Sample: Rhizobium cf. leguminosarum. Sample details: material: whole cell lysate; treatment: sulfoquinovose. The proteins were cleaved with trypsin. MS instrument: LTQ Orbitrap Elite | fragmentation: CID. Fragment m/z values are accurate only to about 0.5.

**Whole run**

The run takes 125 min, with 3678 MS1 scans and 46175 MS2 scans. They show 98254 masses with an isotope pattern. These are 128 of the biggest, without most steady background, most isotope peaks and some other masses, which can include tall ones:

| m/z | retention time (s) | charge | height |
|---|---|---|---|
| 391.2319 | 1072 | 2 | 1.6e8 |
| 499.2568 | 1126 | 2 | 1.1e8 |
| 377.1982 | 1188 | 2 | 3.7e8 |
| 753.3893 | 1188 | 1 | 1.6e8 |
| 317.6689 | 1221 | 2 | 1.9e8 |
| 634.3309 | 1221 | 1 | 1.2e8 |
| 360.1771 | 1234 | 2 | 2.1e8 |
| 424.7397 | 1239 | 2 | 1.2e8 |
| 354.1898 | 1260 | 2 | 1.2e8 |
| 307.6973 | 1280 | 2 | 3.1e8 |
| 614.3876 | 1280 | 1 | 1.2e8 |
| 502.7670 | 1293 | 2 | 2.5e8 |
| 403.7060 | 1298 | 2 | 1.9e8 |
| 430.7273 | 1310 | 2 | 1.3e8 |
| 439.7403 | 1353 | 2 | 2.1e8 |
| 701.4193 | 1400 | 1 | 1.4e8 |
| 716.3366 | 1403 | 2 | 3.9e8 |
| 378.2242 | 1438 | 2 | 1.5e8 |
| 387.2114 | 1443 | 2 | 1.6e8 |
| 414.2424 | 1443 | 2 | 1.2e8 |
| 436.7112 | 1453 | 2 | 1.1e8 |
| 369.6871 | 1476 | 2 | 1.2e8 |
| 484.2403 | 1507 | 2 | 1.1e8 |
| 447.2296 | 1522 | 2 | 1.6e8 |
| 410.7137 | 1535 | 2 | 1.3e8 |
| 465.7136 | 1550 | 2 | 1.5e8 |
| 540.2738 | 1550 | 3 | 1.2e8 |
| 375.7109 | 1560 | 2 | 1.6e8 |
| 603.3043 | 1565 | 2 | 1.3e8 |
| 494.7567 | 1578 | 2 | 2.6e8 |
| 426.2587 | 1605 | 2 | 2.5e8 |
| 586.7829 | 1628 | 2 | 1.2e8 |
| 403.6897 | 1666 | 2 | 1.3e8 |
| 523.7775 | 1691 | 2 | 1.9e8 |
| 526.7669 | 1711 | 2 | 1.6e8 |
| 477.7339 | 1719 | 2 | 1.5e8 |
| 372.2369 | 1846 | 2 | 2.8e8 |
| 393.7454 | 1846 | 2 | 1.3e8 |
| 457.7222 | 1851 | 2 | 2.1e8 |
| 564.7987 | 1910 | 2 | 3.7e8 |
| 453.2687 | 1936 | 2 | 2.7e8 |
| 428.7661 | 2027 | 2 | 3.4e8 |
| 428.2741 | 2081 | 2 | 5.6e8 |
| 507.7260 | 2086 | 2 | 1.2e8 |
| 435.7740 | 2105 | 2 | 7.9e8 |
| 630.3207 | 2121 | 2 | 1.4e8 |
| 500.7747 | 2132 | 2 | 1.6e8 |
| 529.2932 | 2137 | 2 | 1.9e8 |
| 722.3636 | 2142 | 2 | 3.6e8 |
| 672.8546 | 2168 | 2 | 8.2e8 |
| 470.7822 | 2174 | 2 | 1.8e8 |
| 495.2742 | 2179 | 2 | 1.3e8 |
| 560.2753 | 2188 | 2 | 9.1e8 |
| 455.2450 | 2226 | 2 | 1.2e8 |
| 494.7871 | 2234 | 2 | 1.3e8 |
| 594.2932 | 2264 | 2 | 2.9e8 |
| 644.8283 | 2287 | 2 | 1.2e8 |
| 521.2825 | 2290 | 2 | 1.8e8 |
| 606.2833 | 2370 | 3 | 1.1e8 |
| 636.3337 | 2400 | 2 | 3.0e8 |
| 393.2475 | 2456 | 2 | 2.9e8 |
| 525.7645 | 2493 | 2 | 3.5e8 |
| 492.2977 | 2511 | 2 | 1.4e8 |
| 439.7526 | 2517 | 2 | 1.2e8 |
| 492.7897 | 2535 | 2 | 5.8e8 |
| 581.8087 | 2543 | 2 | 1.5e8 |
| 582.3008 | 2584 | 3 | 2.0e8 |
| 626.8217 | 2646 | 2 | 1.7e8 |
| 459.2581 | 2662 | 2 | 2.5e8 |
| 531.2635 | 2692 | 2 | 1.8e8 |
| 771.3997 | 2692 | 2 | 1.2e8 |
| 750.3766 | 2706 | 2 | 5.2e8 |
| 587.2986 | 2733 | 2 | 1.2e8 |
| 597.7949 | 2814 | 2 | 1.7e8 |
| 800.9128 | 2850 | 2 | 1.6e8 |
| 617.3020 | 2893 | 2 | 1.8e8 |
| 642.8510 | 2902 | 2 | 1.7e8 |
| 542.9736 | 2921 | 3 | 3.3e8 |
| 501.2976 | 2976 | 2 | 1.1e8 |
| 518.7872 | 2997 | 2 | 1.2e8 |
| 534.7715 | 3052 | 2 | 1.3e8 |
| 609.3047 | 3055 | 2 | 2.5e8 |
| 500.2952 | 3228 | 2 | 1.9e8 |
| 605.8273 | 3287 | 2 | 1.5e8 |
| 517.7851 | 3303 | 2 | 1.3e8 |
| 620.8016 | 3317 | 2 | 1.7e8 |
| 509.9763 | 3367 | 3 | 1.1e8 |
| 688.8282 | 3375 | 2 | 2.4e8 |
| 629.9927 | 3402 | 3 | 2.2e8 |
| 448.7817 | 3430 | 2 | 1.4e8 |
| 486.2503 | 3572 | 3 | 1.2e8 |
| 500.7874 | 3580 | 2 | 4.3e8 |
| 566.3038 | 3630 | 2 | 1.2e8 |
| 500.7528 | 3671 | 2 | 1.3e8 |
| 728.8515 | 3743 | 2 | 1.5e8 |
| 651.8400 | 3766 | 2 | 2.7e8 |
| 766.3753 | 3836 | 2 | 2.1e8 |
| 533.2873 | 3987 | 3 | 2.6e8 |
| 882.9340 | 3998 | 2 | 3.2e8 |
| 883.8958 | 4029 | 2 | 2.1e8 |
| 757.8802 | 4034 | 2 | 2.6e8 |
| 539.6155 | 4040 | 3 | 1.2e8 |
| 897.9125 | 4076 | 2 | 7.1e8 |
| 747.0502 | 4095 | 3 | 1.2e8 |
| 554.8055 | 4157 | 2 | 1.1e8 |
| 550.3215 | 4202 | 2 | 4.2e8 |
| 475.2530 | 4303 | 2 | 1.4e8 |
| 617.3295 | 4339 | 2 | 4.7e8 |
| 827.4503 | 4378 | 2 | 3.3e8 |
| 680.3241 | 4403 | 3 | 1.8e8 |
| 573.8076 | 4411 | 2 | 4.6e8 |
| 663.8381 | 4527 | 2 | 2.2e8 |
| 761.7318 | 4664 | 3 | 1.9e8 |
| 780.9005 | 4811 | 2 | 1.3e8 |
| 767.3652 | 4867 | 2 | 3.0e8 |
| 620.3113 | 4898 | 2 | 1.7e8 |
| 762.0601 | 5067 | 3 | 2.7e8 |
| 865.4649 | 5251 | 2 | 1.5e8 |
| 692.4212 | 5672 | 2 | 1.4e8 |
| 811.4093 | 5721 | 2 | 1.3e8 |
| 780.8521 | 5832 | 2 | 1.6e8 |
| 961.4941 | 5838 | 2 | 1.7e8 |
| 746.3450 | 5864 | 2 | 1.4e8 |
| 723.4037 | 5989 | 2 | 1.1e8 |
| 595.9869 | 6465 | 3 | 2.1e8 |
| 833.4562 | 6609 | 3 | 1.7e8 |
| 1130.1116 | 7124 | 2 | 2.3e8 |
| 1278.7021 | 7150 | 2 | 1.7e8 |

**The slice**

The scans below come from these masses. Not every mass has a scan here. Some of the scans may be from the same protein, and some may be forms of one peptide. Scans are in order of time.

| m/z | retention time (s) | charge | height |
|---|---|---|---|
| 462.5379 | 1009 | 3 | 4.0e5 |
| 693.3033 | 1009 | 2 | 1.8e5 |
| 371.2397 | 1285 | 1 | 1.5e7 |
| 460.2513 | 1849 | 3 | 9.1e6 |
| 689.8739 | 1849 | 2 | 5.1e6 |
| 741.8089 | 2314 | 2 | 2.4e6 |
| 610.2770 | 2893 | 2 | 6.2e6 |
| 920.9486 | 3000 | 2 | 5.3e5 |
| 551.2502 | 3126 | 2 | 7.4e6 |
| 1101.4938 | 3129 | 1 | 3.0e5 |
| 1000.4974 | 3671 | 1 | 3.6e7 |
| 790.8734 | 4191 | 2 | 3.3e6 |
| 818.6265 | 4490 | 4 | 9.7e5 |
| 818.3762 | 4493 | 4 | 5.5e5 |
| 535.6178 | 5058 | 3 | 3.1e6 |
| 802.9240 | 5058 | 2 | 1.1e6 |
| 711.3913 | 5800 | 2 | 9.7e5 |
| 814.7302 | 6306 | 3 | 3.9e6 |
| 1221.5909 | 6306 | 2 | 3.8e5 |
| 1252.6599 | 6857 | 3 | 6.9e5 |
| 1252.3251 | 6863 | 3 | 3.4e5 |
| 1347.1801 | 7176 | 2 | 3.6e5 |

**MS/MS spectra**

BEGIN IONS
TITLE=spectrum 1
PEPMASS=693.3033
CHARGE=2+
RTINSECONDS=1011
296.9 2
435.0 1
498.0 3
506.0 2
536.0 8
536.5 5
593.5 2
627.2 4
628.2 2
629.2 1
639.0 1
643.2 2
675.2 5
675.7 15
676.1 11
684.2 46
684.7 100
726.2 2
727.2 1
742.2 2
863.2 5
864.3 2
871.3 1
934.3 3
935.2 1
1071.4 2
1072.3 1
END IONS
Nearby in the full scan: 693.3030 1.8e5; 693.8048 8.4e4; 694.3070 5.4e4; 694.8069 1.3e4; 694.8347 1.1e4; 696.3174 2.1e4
Assignments: y3 +YC(+57.02)R 498.0, y4 +E 627.2, y5 +V 726.2, y6 +H 863.2, y7 +A 934.3, y8++ +H 536.0, y9++ +D 593.5, b6-NH3 643.2, b7-NH3 742.2, b8-NH3 871.3, precursor-H2O++ 684.7, y4 isotope 628.2, y5 isotope 727.2, y6 isotope 864.3, y7 isotope 935.2
Peptide: QADHAHVEYC(+57.02)R
Chance of being right: 0.99
Could also be: -

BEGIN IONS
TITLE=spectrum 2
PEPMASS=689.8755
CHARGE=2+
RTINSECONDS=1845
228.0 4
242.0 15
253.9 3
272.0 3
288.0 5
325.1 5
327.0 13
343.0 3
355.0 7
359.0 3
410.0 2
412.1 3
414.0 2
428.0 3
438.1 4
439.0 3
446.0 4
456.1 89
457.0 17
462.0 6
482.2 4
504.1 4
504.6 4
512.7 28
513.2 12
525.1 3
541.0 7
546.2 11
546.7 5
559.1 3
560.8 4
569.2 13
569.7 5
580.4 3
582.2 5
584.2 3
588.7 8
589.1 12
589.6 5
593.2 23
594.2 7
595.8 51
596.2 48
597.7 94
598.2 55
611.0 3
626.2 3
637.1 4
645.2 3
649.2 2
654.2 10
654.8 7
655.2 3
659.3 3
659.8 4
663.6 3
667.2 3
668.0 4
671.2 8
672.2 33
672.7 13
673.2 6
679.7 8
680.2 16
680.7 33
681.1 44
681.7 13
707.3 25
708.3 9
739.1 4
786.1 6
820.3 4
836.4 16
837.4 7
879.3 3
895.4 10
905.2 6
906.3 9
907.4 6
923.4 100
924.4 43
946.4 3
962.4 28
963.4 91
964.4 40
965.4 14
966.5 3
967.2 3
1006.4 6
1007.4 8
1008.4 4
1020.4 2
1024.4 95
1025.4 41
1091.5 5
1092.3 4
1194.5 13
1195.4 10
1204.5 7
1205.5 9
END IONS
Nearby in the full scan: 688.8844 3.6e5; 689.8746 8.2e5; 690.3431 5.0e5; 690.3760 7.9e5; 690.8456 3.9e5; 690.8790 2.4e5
Assignments: y2 +LR 288.0, y3 +A 359.0, y5 +HP 593.2, y6 +N 707.3, y7 +E 836.4, y8 +S 923.4, y9 +T 1024.4, y9++ 512.7, y10++ +I 569.2, y11 +G 1194.5, y11++ 597.7, b3 +AIG 242.0, b4 +I 355.0, b7 +TSE 672.2, b10 +NHP 1020.4, b11 +A 1091.5, b11++ 546.2, b12 +L 1204.5, y9-H2O 1006.4, y9-NH3 1007.4, b6-H2O 525.1, a9 895.4, y4 or b5 456.1, b7-H2O or y12++ 654.2, b9-NH3 or y8-NH3 906.3, precursor-H2O++ 681.1, y5 isotope 594.2, y6 isotope 708.3, y7 isotope 837.4, y8 isotope 924.4, y9-NH3 isotope 1008.4, y9 isotope 1025.4, b11 isotope 1092.3, y11 isotope 1195.4
Peptide: AIGITSENHPALR
Chance of being right: 0.99
Could also be: -

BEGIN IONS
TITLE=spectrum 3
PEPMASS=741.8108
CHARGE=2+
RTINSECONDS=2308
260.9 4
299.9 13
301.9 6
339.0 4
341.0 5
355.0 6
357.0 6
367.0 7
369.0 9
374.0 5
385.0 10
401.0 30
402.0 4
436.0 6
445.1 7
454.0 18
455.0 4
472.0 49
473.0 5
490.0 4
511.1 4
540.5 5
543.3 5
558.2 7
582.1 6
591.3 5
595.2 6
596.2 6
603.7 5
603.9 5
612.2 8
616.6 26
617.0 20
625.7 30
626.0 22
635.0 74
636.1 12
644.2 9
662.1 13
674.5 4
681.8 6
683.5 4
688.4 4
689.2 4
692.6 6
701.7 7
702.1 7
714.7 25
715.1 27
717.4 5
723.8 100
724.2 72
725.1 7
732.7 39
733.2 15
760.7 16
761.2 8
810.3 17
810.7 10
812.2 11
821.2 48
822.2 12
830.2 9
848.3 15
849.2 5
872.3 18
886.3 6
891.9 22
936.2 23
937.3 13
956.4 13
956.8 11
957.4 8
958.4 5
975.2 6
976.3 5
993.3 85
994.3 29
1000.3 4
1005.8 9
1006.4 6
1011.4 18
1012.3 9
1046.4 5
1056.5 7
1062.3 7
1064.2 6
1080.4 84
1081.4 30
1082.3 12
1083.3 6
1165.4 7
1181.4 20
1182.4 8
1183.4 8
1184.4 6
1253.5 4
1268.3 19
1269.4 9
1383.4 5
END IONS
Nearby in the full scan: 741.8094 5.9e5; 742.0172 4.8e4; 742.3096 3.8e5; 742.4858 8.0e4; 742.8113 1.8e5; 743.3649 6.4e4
Assignments: y3 +SGH 299.9, y4 +T 401.0, y7 +WYA 821.2, y8 +D 936.2, y9 +G 993.3, y10 +S 1080.4, y11 +T 1181.4, y11++ 591.3, y12 +S 1268.3, y13 +D 1383.4, b3 +VDS 301.9, b5 +TS 490.0, b7 +GD 662.1, b8 +W 848.3, b9 +Y 1011.4, b11 +AT 1183.4, y5-H2O 454.0, y6-H2O 617.0, y9-H2O 975.2, y10-H2O 1062.3, y12-H2O++ 625.7, b4-H2O 385.0, b7-H2O 644.2, b8-H2O 830.2, b10-H2O 1064.2, b11-H2O 1165.4, y5 or b5-H2O 472.0, y6 or y12++ 635.0, precursor-H2O++ 732.7, y4 isotope 402.0, y7 isotope 822.2, b8 isotope 849.2, y8 isotope 937.3, y9 isotope 994.3, b9 isotope 1012.3, y10 isotope 1081.4, y11 isotope 1182.4, b11 isotope 1184.4, y12 isotope 1269.4
Peptide: VDSTSGDWYATSGH
Chance of being right: 0.99
Could also be: -

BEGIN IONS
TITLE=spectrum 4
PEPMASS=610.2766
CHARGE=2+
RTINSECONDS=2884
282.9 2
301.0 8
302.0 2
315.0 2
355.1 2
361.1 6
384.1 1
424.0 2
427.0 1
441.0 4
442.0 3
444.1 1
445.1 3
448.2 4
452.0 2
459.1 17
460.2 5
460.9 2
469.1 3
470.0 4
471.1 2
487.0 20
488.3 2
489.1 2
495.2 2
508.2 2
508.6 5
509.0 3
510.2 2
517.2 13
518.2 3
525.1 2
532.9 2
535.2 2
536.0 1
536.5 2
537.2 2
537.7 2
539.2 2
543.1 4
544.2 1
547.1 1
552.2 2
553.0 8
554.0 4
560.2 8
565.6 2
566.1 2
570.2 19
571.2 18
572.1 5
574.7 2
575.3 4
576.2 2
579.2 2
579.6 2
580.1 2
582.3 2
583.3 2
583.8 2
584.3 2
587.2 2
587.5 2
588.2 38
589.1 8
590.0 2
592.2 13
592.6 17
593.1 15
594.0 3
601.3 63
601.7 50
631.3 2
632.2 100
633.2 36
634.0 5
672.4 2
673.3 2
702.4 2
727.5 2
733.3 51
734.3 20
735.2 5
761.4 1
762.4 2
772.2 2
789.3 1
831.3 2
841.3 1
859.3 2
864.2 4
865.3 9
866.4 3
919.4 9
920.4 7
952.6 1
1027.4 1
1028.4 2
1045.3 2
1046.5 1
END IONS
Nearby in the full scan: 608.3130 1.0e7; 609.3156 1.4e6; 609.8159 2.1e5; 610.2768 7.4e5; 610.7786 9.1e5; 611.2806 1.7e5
Assignments: y2 +WR 361.1, y3 +S 448.2, y4 +S 535.2, y5 +P 632.2, y6 +T 733.3, y7 +W 919.4, b3 +ADN 301.0, b4 +W 487.0, b5 +T 588.2, b7 +PS 772.2, b9 +SW 1045.3, b4-H2O 469.1, b4-NH3 470.0, b5-H2O 570.2, a4 459.1, a5 560.2, y4-H2O or y8++ 517.2, precursor-H2O++ 601.3, b5 isotope 589.1, y5 isotope 633.2, y6 isotope 734.3, y7 isotope 920.4, b9 isotope 1046.5
Peptide: ADNWTPSSWR
Chance of being right: 0.99
Could also be: -

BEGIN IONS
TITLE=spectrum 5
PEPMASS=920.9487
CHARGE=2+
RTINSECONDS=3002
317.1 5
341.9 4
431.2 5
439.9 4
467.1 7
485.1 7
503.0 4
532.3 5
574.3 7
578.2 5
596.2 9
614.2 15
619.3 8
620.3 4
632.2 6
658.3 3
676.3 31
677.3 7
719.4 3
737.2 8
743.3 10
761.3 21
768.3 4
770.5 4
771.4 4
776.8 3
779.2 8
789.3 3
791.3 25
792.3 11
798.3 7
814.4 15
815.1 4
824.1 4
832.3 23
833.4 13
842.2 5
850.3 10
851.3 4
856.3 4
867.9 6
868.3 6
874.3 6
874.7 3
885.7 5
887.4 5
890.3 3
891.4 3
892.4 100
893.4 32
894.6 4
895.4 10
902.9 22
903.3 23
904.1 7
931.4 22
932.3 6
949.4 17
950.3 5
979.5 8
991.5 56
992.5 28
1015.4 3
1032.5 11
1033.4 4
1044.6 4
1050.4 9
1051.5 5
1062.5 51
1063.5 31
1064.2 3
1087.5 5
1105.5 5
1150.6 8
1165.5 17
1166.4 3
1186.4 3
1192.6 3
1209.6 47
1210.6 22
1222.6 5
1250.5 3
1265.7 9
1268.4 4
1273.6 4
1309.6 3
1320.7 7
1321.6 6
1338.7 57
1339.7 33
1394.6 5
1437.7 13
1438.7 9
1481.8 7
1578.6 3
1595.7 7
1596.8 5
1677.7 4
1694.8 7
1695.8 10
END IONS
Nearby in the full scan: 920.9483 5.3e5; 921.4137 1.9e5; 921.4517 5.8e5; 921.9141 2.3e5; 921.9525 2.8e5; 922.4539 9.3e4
Assignments: y3 +AVK 317.1, y4 +N 431.2, y5 +T 532.3, y6 +S 619.3, y7 +G 676.3, y8 +D 791.3, y9 +T 892.4, y10 +V 991.5, y11 +A 1062.5, y12 +F 1209.6, y13 +E 1338.7, y14 +V 1437.7, y14++ 719.4, b9 850.3, b10 +V 949.4, b11 +T 1050.4, b12 +D 1165.5, b13 +G 1222.6, b14 +S 1309.6, b17 +TNA 1595.7, b18 +V 1694.8, y7-H2O 658.3, y11-H2O 1044.6, y12-NH3 1192.6, y13-H2O 1320.7, b7-H2O 614.2, b8-H2O 761.3, b9-H2O 832.3, b10-H2O 931.4, b11-H2O 1032.5, b17-NH3 1578.6, b18-NH3 1677.7, y6 isotope 620.3, y7 isotope 677.3, y8 isotope 792.3, b9-H2O isotope 833.4, b9 isotope 851.3, y9 isotope 893.4, b10-H2O isotope 932.3, b10 isotope 950.3, y10 isotope 992.5, b11-H2O isotope 1033.4, b11 isotope 1051.5, y11 isotope 1063.5, b12 isotope 1166.4, y12 isotope 1210.6, y13 isotope 1339.7, y14 isotope 1438.7, b17 isotope 1596.8
Peptide: GTGSTVEFAVTDGSTNAVK
Chance of being right: 0.99
Could also be: -

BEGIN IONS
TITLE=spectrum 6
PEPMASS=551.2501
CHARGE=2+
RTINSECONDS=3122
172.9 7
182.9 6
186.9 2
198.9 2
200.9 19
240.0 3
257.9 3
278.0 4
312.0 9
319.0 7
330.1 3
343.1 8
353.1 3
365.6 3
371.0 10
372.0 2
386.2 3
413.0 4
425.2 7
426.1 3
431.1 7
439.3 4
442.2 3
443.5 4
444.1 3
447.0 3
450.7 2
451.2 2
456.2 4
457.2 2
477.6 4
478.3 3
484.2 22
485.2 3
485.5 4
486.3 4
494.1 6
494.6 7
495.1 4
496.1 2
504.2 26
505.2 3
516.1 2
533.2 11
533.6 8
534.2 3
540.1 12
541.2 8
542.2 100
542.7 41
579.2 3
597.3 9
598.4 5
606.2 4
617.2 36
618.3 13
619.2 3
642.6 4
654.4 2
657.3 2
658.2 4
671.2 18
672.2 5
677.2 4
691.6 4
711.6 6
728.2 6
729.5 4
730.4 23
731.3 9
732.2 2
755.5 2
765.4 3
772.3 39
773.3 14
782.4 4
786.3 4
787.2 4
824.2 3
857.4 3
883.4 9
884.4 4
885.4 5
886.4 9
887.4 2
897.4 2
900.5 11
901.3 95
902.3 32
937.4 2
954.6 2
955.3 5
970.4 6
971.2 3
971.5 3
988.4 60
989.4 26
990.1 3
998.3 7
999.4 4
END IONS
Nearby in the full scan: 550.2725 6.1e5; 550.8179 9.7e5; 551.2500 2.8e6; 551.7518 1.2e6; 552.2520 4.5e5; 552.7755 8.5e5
Assignments: y2 +MK 278.0, y3 +F 425.2, y4 +D 540.1, y5 +M 671.2, y6 +T 772.3, y7 +E 901.3, y8 +S 988.4, b2 +IS 200.9, b3 +E 330.1, b4 +T 431.1, b6 +MD 677.2, b7 +F 824.2, b8 +M 955.3, y7-H2O 883.4, b3-H2O 312.0, b8-H2O 937.4, precursor-H2O++ 542.2, y5 isotope 672.2, y6 isotope 773.3, y7 isotope 902.3, y8 isotope 989.4
Peptide: ISETMDFMK
Chance of being right: 0.99
Could also be: -

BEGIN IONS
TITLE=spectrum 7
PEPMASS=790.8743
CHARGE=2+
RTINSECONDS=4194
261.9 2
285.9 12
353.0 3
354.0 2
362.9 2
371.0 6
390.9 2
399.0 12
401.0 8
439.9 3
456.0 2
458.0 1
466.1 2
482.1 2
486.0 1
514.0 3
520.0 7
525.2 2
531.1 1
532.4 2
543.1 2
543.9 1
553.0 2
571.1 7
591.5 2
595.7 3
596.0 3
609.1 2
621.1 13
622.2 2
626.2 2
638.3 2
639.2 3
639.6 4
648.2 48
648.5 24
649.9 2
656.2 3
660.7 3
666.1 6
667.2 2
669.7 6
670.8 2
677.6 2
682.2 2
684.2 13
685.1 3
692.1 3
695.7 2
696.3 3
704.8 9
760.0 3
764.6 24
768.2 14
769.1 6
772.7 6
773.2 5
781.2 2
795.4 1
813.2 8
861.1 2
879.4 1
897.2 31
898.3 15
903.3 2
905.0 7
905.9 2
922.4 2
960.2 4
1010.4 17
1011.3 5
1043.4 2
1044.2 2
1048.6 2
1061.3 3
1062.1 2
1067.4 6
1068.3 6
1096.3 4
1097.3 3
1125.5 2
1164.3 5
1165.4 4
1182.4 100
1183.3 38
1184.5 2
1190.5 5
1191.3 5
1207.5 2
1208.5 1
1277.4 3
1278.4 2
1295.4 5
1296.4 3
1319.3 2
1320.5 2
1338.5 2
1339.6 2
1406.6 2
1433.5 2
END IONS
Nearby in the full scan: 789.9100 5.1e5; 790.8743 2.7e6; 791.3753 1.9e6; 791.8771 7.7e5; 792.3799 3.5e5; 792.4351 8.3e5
Assignments: y4 520.0, y5 +T 621.1, y6 +F 768.2, y7 +E 897.2, y8 +I 1010.4, y9 +G 1067.4, y10 +N(+0.98) 1182.4, y11 +I 1295.4, y11++ 648.2, y12++ +I 704.8, b3 +GDI 285.9, b4 +I 399.0, b5 +N(+0.98) 514.0, b6 +G 571.1, b7 +I 684.2, b8 +E 813.2, b9 +F 960.2, b10 +T 1061.3, b11 +E 1190.5, b13 +ES 1406.6, y10-H2O 1164.3, y11-H2O 1277.4, b7-H2O 666.1, a4 371.0, a6 543.1, a7 656.2, y5 isotope 622.2, b7 isotope 685.1, y6 isotope 769.1, y7 isotope 898.3, y8 isotope 1011.3, b10 isotope 1062.1, y10-H2O isotope 1165.4, y10 isotope 1183.3, y11 isotope 1296.4
Peptide: GDIIN(+0.98)GIEFTEESR
Chance of being right: 0.98
Could also be: -

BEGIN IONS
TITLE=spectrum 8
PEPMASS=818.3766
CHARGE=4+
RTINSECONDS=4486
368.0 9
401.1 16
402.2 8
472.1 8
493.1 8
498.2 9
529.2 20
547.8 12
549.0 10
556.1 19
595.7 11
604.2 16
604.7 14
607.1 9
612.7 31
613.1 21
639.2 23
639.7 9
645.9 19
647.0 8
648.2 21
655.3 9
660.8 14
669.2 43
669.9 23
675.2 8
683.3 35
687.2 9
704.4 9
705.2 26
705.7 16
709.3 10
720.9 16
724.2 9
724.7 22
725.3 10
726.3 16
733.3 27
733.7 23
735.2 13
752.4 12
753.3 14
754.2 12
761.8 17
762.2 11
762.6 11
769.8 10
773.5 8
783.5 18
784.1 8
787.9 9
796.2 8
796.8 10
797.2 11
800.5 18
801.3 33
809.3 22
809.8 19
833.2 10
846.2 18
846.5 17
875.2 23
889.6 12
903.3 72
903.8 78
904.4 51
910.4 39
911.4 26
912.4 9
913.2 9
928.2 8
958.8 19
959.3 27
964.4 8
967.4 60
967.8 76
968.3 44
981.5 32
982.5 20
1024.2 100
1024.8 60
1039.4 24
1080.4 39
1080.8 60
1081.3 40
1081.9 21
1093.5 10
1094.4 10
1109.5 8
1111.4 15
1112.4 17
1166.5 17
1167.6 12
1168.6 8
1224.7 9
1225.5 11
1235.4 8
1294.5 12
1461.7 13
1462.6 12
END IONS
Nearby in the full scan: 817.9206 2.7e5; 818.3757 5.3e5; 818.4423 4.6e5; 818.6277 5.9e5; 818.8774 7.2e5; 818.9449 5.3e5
Assignments: y15++ 846.5, y17++ +GG 903.8, y18++ +Q 967.8, y19++ +L 1024.2, y19+++ 683.3, y20++ +L 1080.8, b12 1224.7, b12++ 612.7, b13++ +L 669.2, b15++ +QG 761.8, b18++ +GDC(+57.02) 928.2, b11-H2O 1093.5, b10 or y9-H2O 964.4
Peptide: HLANVAEGN(+0.98)GFLLQGGDC(+57.02)AESFAEHGADNIR
Chance of being right: 0.80
Could also be: -

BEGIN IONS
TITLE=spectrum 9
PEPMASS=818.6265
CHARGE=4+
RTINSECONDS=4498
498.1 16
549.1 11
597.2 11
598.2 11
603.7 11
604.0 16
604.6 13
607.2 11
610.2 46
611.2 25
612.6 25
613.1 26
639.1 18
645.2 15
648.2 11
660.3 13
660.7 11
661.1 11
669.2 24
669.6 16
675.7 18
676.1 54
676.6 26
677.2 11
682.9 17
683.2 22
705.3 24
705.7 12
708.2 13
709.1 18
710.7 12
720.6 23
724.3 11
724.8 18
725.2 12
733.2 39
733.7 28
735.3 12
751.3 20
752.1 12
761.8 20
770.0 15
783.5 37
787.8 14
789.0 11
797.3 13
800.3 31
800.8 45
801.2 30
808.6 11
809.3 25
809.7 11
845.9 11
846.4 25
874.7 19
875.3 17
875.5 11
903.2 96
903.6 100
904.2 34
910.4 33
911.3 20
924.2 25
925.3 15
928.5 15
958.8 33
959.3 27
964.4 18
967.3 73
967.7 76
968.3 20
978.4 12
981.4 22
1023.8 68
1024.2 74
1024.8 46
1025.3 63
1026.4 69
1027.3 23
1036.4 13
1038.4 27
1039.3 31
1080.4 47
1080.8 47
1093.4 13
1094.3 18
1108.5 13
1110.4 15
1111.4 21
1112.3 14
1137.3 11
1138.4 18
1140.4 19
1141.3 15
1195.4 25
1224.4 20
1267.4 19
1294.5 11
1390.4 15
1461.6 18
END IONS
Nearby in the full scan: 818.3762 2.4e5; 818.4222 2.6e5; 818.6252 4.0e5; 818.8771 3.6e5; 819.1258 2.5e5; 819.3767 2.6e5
Assignments: y17++ 903.6, y18++ +Q 967.7, y19++ +L 1024.2, y20++ +L 1080.4, b7 735.3, b10 +GN(+0.98)G 964.4, b11 +F 1111.4, b13++ +LL 669.6, y14++ or y22+++ 789.0, y15++ or y24+++ 846.4, b11 isotope 1112.3
Peptide: HLANVAEGN(+0.98)GFLLQGGDC(+57.02)AESFAEHGADNIR picked at isotope +1
Chance of being right: 0.80
Could also be: HLAN(+0.98)VAEGNGFLLQGGDC(+57.02)AESFAEHGADNIR picked at isotope +1 [0.10]

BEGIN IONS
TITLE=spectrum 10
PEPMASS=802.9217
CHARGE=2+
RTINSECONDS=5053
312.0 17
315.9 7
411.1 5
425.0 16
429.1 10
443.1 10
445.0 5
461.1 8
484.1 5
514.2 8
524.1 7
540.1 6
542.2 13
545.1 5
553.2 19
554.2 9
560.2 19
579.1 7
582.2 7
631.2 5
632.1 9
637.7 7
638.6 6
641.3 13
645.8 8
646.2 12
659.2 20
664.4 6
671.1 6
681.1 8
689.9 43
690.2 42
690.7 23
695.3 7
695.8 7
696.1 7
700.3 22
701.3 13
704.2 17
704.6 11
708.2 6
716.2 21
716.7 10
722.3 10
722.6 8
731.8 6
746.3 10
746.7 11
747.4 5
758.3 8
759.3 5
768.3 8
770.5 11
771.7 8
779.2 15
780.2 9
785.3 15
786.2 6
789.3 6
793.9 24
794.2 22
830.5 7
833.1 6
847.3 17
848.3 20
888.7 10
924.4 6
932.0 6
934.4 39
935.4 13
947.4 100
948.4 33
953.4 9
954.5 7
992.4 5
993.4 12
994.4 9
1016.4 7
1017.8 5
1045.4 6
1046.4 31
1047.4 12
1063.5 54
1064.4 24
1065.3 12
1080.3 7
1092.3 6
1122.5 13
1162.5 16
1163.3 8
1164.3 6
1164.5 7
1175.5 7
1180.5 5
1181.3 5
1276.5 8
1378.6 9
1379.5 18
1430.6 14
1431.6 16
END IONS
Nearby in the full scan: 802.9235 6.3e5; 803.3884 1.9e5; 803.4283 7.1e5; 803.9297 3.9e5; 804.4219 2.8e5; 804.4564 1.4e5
Assignments: y2 +HR 312.0, y4 +QI 553.2, y5 +F 700.3, y6 +F 847.3, y7 +S 934.4, y8 +E 1063.5, y9 +V 1162.5, y10++ +E 646.2, y11 +S 1378.6, y11++ 689.9, y12++ +L 746.3, b4 443.1, b5 +V 542.2, b6 +E 671.1, b7 +S 758.3, b10 +FFQ 1180.5, b12 +IH 1430.6, y8-H2O 1045.4, b5-H2O 524.1, b11-NH3 1276.5, a5 514.2, b4-H2O or y3 425.0, precursor-H2O++ 793.9, y4 isotope 554.2, y5 isotope 701.3, y7 isotope 935.4, y8 isotope 1064.4, y9 isotope 1163.3, b10 isotope 1181.3
Peptide: ILSEVESFFQIHR
Chance of being right: 0.99
Could also be: -

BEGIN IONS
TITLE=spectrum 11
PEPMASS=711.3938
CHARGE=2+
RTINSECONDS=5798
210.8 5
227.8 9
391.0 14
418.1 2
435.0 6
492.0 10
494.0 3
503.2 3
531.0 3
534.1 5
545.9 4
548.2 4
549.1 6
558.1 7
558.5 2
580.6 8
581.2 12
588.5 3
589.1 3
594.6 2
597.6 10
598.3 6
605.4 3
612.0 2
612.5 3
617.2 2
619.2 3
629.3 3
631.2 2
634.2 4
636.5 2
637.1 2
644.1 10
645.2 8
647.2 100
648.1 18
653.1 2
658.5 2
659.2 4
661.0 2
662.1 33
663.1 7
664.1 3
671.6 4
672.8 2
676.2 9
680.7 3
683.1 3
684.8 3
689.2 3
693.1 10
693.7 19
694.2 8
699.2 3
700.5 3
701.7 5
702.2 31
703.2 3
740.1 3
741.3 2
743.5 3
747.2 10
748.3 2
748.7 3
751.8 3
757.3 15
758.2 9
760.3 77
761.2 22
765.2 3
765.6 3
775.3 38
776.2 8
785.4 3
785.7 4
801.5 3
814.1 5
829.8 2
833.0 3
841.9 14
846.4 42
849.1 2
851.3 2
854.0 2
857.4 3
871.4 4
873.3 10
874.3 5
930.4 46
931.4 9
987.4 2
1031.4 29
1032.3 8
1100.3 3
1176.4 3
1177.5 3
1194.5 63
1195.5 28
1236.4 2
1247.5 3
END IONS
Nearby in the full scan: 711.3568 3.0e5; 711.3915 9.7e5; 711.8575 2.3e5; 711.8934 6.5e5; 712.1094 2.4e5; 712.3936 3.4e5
Assignments: y5 647.2, y6 +L 760.3, y7 +I 873.3, y8 +G 930.4, y9 +T 1031.4, y10 +Y 1194.5, y10++ 597.6, b2 +VQ 227.8, b3 +Y 391.0, b4 +T 492.0, b5 +G 549.1, b6 +I 662.1, b7 +L 775.3, b9 +PD 987.4, b11 +LF 1247.5, y3-NH3 418.1, y5-H2O 629.3, y10-H2O 1176.4, b5-H2O 531.0, b6-H2O 644.1, b7-H2O 757.3, a6 634.2, precursor-H2O++ 702.2, y5 isotope 648.1, b6 isotope 663.1, y6 isotope 761.2, b7 isotope 776.2, y7 isotope 874.3, y8 isotope 931.4, y9 isotope 1032.3, y10 isotope 1195.5
Peptide: VQYTGILPDLFR
Chance of being right: 0.99
Could also be: -

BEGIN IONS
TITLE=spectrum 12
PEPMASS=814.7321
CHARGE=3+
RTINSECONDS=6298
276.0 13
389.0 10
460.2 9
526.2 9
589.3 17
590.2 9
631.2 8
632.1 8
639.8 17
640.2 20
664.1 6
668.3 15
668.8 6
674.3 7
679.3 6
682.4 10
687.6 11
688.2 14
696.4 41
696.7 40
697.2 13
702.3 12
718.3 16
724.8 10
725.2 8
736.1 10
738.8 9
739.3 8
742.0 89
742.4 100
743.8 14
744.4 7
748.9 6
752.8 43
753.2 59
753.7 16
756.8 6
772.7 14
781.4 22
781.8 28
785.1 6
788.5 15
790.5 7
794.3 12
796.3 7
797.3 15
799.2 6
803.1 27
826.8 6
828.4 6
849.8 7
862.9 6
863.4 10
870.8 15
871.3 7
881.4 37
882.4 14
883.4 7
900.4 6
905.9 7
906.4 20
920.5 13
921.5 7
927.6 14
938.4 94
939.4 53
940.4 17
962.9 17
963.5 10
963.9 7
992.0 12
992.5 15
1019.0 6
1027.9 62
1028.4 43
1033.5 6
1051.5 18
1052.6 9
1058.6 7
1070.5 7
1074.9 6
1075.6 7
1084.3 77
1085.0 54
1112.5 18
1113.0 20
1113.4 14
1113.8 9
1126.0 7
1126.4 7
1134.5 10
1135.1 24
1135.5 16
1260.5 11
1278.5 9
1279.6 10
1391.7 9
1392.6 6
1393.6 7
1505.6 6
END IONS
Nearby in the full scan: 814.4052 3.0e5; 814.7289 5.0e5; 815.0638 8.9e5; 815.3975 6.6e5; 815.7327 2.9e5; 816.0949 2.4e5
Assignments: y2 +TR 276.0, y4 +AL 460.2, y5 +E 589.3, y6 +E 718.3, y7 +Y 881.4, y8 +G 938.4, y9 +L 1051.5, y9++ 526.2, y13++ 739.3, b5 640.2, b7 +TS 828.4, b11 1278.5, b12 +L 1391.7, b12++ 696.4, b13++ +L 753.2, b14++ +G 781.8, b15++ +Y 862.9, b16++ +E 927.6, b17++ +E 992.0, b18++ +A 1027.9, b19++ +L 1084.3, b20++ +T 1134.5, y9-H2O 1033.5, b13-H2O++ 743.8, b19-H2O++ 1074.9, b11++ or y11++ 639.8, y7 isotope 882.4, y8 isotope 939.4, y9 isotope 1052.6, b12 isotope 1392.6
Peptide: ETDFFTSHEALLLGYEEALTR
Chance of being right: 0.99
Could also be: -

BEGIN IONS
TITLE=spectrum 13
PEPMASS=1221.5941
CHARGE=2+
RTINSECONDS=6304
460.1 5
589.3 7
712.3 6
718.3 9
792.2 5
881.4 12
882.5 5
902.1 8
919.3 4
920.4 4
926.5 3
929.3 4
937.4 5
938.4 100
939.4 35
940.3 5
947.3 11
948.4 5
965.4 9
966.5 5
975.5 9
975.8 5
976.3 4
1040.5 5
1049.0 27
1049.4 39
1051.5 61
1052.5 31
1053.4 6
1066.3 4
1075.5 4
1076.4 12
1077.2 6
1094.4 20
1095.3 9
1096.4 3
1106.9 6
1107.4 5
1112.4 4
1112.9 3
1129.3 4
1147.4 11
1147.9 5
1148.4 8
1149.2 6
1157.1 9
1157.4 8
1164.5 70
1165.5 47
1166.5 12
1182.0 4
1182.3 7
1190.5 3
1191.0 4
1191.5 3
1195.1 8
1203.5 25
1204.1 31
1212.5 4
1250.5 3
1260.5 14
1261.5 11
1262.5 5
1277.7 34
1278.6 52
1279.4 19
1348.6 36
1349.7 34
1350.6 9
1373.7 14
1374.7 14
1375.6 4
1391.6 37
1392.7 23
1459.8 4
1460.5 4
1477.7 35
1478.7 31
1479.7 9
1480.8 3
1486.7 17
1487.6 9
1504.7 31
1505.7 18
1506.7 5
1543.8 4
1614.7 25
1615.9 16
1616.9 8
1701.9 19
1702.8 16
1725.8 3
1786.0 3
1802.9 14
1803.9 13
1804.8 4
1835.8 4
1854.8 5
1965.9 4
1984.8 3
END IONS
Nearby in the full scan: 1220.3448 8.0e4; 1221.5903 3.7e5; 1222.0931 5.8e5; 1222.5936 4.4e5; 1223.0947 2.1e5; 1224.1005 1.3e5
Same neutral mass as scan 12, at another charge and at about the same time. Shared peaks include that scan's b11, b12, y5, y6, y7, y8 and y9.
Assignments: y5 589.3, y6 +E 718.3, y7 +Y 881.4, y8 +G 938.4, y9 +L 1051.5, y10 +L 1164.5, y11 +L 1277.7, y12 +A 1348.6, y13 +E 1477.7, y14 +H 1614.7, y15 +S 1701.9, y16 +T 1802.9, y16++ 902.1, y17++ +F 975.5, y18++ +F 1049.4, y20++ +TD 1157.1, b8 965.4, b9 +E 1094.4, b11 +AL 1278.6, b12 +L 1391.6, b13 +L 1504.7, y13-H2O 1459.8, b8-H2O 947.3, b9-H2O 1076.4, b10-H2O 1147.4, b11-H2O 1260.5, b12-H2O 1373.7, b13-H2O 1486.7, b14-H2O 1543.8, b16-H2O 1835.8, a8 937.4, a9 1066.3, a11 1250.5, precursor-H2O++ 1212.5, y7 isotope 882.5, y8 isotope 939.4, b8 isotope 966.5, y9 isotope 1052.5, b9-H2O isotope 1077.2, b9 isotope 1095.3, b11-H2O isotope 1261.5, b11 isotope 1279.4, y12 isotope 1349.7, b12-H2O isotope 1374.7, b12 isotope 1392.7, y13 isotope 1478.7, b13-H2O isotope 1487.6, b13 isotope 1505.7, y14 isotope 1615.9, y15 isotope 1702.8, y16 isotope 1803.9
Peptide: ETDFFTSHEALLLGYEEALTR
Chance of being right: 0.99
Could also be: -

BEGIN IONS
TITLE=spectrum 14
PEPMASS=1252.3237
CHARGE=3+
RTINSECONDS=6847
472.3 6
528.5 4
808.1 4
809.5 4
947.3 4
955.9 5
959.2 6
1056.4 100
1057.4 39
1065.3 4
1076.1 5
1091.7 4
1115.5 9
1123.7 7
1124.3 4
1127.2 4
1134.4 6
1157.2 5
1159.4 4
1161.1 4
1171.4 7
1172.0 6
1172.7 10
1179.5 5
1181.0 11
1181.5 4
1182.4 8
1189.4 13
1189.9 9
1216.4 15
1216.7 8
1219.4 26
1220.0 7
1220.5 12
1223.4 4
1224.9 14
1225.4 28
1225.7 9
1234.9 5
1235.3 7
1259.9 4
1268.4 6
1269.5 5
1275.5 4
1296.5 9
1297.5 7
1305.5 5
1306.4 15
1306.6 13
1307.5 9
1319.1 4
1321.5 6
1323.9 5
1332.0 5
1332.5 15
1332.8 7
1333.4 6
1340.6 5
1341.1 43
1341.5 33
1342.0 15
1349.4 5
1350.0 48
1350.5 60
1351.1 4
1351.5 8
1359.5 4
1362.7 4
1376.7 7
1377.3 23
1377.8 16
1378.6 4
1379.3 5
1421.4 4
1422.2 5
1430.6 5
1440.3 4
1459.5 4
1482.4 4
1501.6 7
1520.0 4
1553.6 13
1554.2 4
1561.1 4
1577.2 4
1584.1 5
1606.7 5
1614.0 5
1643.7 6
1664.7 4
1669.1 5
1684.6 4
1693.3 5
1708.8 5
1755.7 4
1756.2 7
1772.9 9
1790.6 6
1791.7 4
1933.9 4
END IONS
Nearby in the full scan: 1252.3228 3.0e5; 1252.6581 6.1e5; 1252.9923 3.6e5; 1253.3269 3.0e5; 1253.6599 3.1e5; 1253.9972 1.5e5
Assignments: y9 959.2, y10 +P 1056.4, y11 +Y 1219.4, y12 +S 1306.4, y13 +A 1377.3, b10 1182.4, b23++ 1189.4, b24++ +A 1225.4, b26++ +SY 1350.5, b30++ 1553.6, b26-H2O++ 1341.1, b24-NH3++ or b24-H2O++ 1216.4, y10 isotope 1057.4
Peptide: QKPILQVPDYPDAAALAATEATLASYPPLVFAGEAR
Chance of being right: 0.90
Could also be: -

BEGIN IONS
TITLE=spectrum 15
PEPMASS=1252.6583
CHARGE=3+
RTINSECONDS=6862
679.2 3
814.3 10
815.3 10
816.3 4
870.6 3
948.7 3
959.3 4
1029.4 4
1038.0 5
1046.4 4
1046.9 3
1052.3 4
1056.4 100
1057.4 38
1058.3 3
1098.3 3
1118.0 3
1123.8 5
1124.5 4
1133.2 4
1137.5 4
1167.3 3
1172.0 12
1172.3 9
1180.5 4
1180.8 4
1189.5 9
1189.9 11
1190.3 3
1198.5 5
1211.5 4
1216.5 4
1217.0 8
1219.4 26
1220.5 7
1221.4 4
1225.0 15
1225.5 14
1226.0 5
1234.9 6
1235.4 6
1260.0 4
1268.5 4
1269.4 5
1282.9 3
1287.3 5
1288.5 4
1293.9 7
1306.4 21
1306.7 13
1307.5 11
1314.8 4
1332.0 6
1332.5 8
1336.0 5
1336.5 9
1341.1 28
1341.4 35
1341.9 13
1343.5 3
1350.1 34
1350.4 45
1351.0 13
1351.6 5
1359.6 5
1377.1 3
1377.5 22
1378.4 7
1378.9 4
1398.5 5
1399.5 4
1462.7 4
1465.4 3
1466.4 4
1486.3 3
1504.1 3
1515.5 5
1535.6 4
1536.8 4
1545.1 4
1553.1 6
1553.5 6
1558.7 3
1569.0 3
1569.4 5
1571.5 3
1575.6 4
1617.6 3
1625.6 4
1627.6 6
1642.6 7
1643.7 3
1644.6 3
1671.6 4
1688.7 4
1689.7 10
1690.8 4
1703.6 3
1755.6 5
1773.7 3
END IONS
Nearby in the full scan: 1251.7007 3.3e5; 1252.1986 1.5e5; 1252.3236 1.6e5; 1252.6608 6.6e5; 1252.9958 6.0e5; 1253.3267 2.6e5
Assignments: y9 959.3, y10 +P 1056.4, y11 +Y 1219.4, y12 +S 1306.4, y13 +A 1377.5, b23++ 1189.9, b24++ +A 1225.0, b26++ +SY 1350.4, y24-H2O++ 1172.0, b26-H2O++ 1341.1, y10 isotope 1057.4, y11 isotope 1220.5, y13 isotope 1378.4
Peptide: QKPILQVPDYPDAAALAATEATLASYPPLVFAGEAR picked at isotope +1
Chance of being right: 0.90
Could also be: -

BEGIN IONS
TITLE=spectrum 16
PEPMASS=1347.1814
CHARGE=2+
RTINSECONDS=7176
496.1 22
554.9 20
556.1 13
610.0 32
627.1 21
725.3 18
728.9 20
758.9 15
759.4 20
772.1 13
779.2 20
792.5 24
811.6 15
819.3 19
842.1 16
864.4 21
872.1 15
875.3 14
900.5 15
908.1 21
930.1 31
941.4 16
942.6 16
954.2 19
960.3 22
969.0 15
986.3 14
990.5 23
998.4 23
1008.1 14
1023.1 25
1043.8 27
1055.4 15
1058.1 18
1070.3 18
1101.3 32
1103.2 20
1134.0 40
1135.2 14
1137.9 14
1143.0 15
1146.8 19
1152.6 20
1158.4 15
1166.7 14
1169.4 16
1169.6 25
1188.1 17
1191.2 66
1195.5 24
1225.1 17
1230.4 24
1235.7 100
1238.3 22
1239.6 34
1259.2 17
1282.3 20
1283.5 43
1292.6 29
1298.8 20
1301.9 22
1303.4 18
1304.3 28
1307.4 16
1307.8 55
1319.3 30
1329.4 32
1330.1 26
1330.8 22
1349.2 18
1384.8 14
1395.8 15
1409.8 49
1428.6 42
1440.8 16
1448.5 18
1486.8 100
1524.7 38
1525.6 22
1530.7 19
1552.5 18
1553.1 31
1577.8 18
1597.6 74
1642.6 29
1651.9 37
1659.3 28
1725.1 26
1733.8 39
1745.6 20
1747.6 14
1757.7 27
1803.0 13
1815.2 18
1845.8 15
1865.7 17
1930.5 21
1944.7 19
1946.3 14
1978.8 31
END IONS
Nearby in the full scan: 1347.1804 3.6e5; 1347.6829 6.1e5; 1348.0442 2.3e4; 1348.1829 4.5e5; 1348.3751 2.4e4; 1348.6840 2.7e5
Assignments: none made
Peptide: unknown

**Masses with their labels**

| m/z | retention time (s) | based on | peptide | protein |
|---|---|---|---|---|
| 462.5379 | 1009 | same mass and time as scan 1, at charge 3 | QADHAHVEYC(+57.02)R | Phospho-2-dehydro-3-deoxyheptonate aldolase (A0A7Y2W660) |
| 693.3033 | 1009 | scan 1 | QADHAHVEYC(+57.02)R | Phospho-2-dehydro-3-deoxyheptonate aldolase (A0A7Y2W660) |
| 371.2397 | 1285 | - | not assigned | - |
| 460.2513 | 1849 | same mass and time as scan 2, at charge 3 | AIGITSENHPALR | Phospho-2-dehydro-3-deoxyheptonate aldolase (A0A7Y2W660) |
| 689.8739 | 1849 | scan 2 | AIGITSENHPALR | Phospho-2-dehydro-3-deoxyheptonate aldolase (A0A7Y2W660) |
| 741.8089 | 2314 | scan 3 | VDSTSGDWYATSGH | Phospho-2-dehydro-3-deoxyheptonate aldolase (A0A7Y2W660) |
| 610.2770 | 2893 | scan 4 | ADNWTPSSWR | Phospho-2-dehydro-3-deoxyheptonate aldolase (A0A7Y2W660) |
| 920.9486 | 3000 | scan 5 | GTGSTVEFAVTDGSTNAVK | ccmE |
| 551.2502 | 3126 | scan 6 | ISETMDFMK | Phospho-2-dehydro-3-deoxyheptonate aldolase (A0A7Y2W660) |
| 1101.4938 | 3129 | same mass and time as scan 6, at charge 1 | ISETMDFMK | Phospho-2-dehydro-3-deoxyheptonate aldolase (A0A7Y2W660) |
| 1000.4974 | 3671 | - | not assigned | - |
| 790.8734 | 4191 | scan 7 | GDIIN(+0.98)GIEFTEESR | Phospho-2-dehydro-3-deoxyheptonate aldolase (A0A7Y2W660) |
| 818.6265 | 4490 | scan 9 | HLANVAEGN(+0.98)GFLLQGGDC(+57.02)AESFAEHGADNIR picked at isotope +1 (uncertain) | Phospho-2-dehydro-3-deoxyheptonate aldolase (A0A7Y2W660) |
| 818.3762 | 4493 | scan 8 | HLANVAEGN(+0.98)GFLLQGGDC(+57.02)AESFAEHGADNIR (uncertain) | Phospho-2-dehydro-3-deoxyheptonate aldolase (A0A7Y2W660), if the peptide is right |
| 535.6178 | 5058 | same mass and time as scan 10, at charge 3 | ILSEVESFFQIHR | Phospho-2-dehydro-3-deoxyheptonate aldolase (A0A7Y2W660) |
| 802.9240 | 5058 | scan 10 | ILSEVESFFQIHR | Phospho-2-dehydro-3-deoxyheptonate aldolase (A0A7Y2W660) |
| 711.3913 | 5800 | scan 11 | VQYTGILPDLFR | ccmE |
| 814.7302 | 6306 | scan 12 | ETDFFTSHEALLLGYEEALTR | Phospho-2-dehydro-3-deoxyheptonate aldolase (A0A7Y2W660) |
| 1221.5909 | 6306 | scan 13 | ETDFFTSHEALLLGYEEALTR | Phospho-2-dehydro-3-deoxyheptonate aldolase (A0A7Y2W660) |
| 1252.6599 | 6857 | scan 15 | QKPILQVPDYPDAAALAATEATLASYPPLVFAGEAR picked at isotope +1 | Phospho-2-dehydro-3-deoxyheptonate aldolase (A0A7Y2W660) |
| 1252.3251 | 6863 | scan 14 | QKPILQVPDYPDAAALAATEATLASYPPLVFAGEAR | Phospho-2-dehydro-3-deoxyheptonate aldolase (A0A7Y2W660) |
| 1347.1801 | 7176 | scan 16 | not assigned | - |

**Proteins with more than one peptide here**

- Scans 1, 2, 3, 4, 6, 7, 9, 10, 12, 13, 14 and 15: 10 peptides of Phospho-2-dehydro-3-deoxyheptonate aldolase (HLI17_17115, A0A7Y2W660, Rhizobium laguerreae). These scans cover residues 2-47, 52-82, 134-147, 206-262, 272-282 and 371-383 of its 457 residues. Scan 8 may belong here too.
- Scans 5 and 11: 2 peptides of Cytochrome c-type biogenesis protein CcmE (ccmE, A0A179BZY6, Rhizobium leguminosarum). These scans cover residues 67-97 of its 170 residues.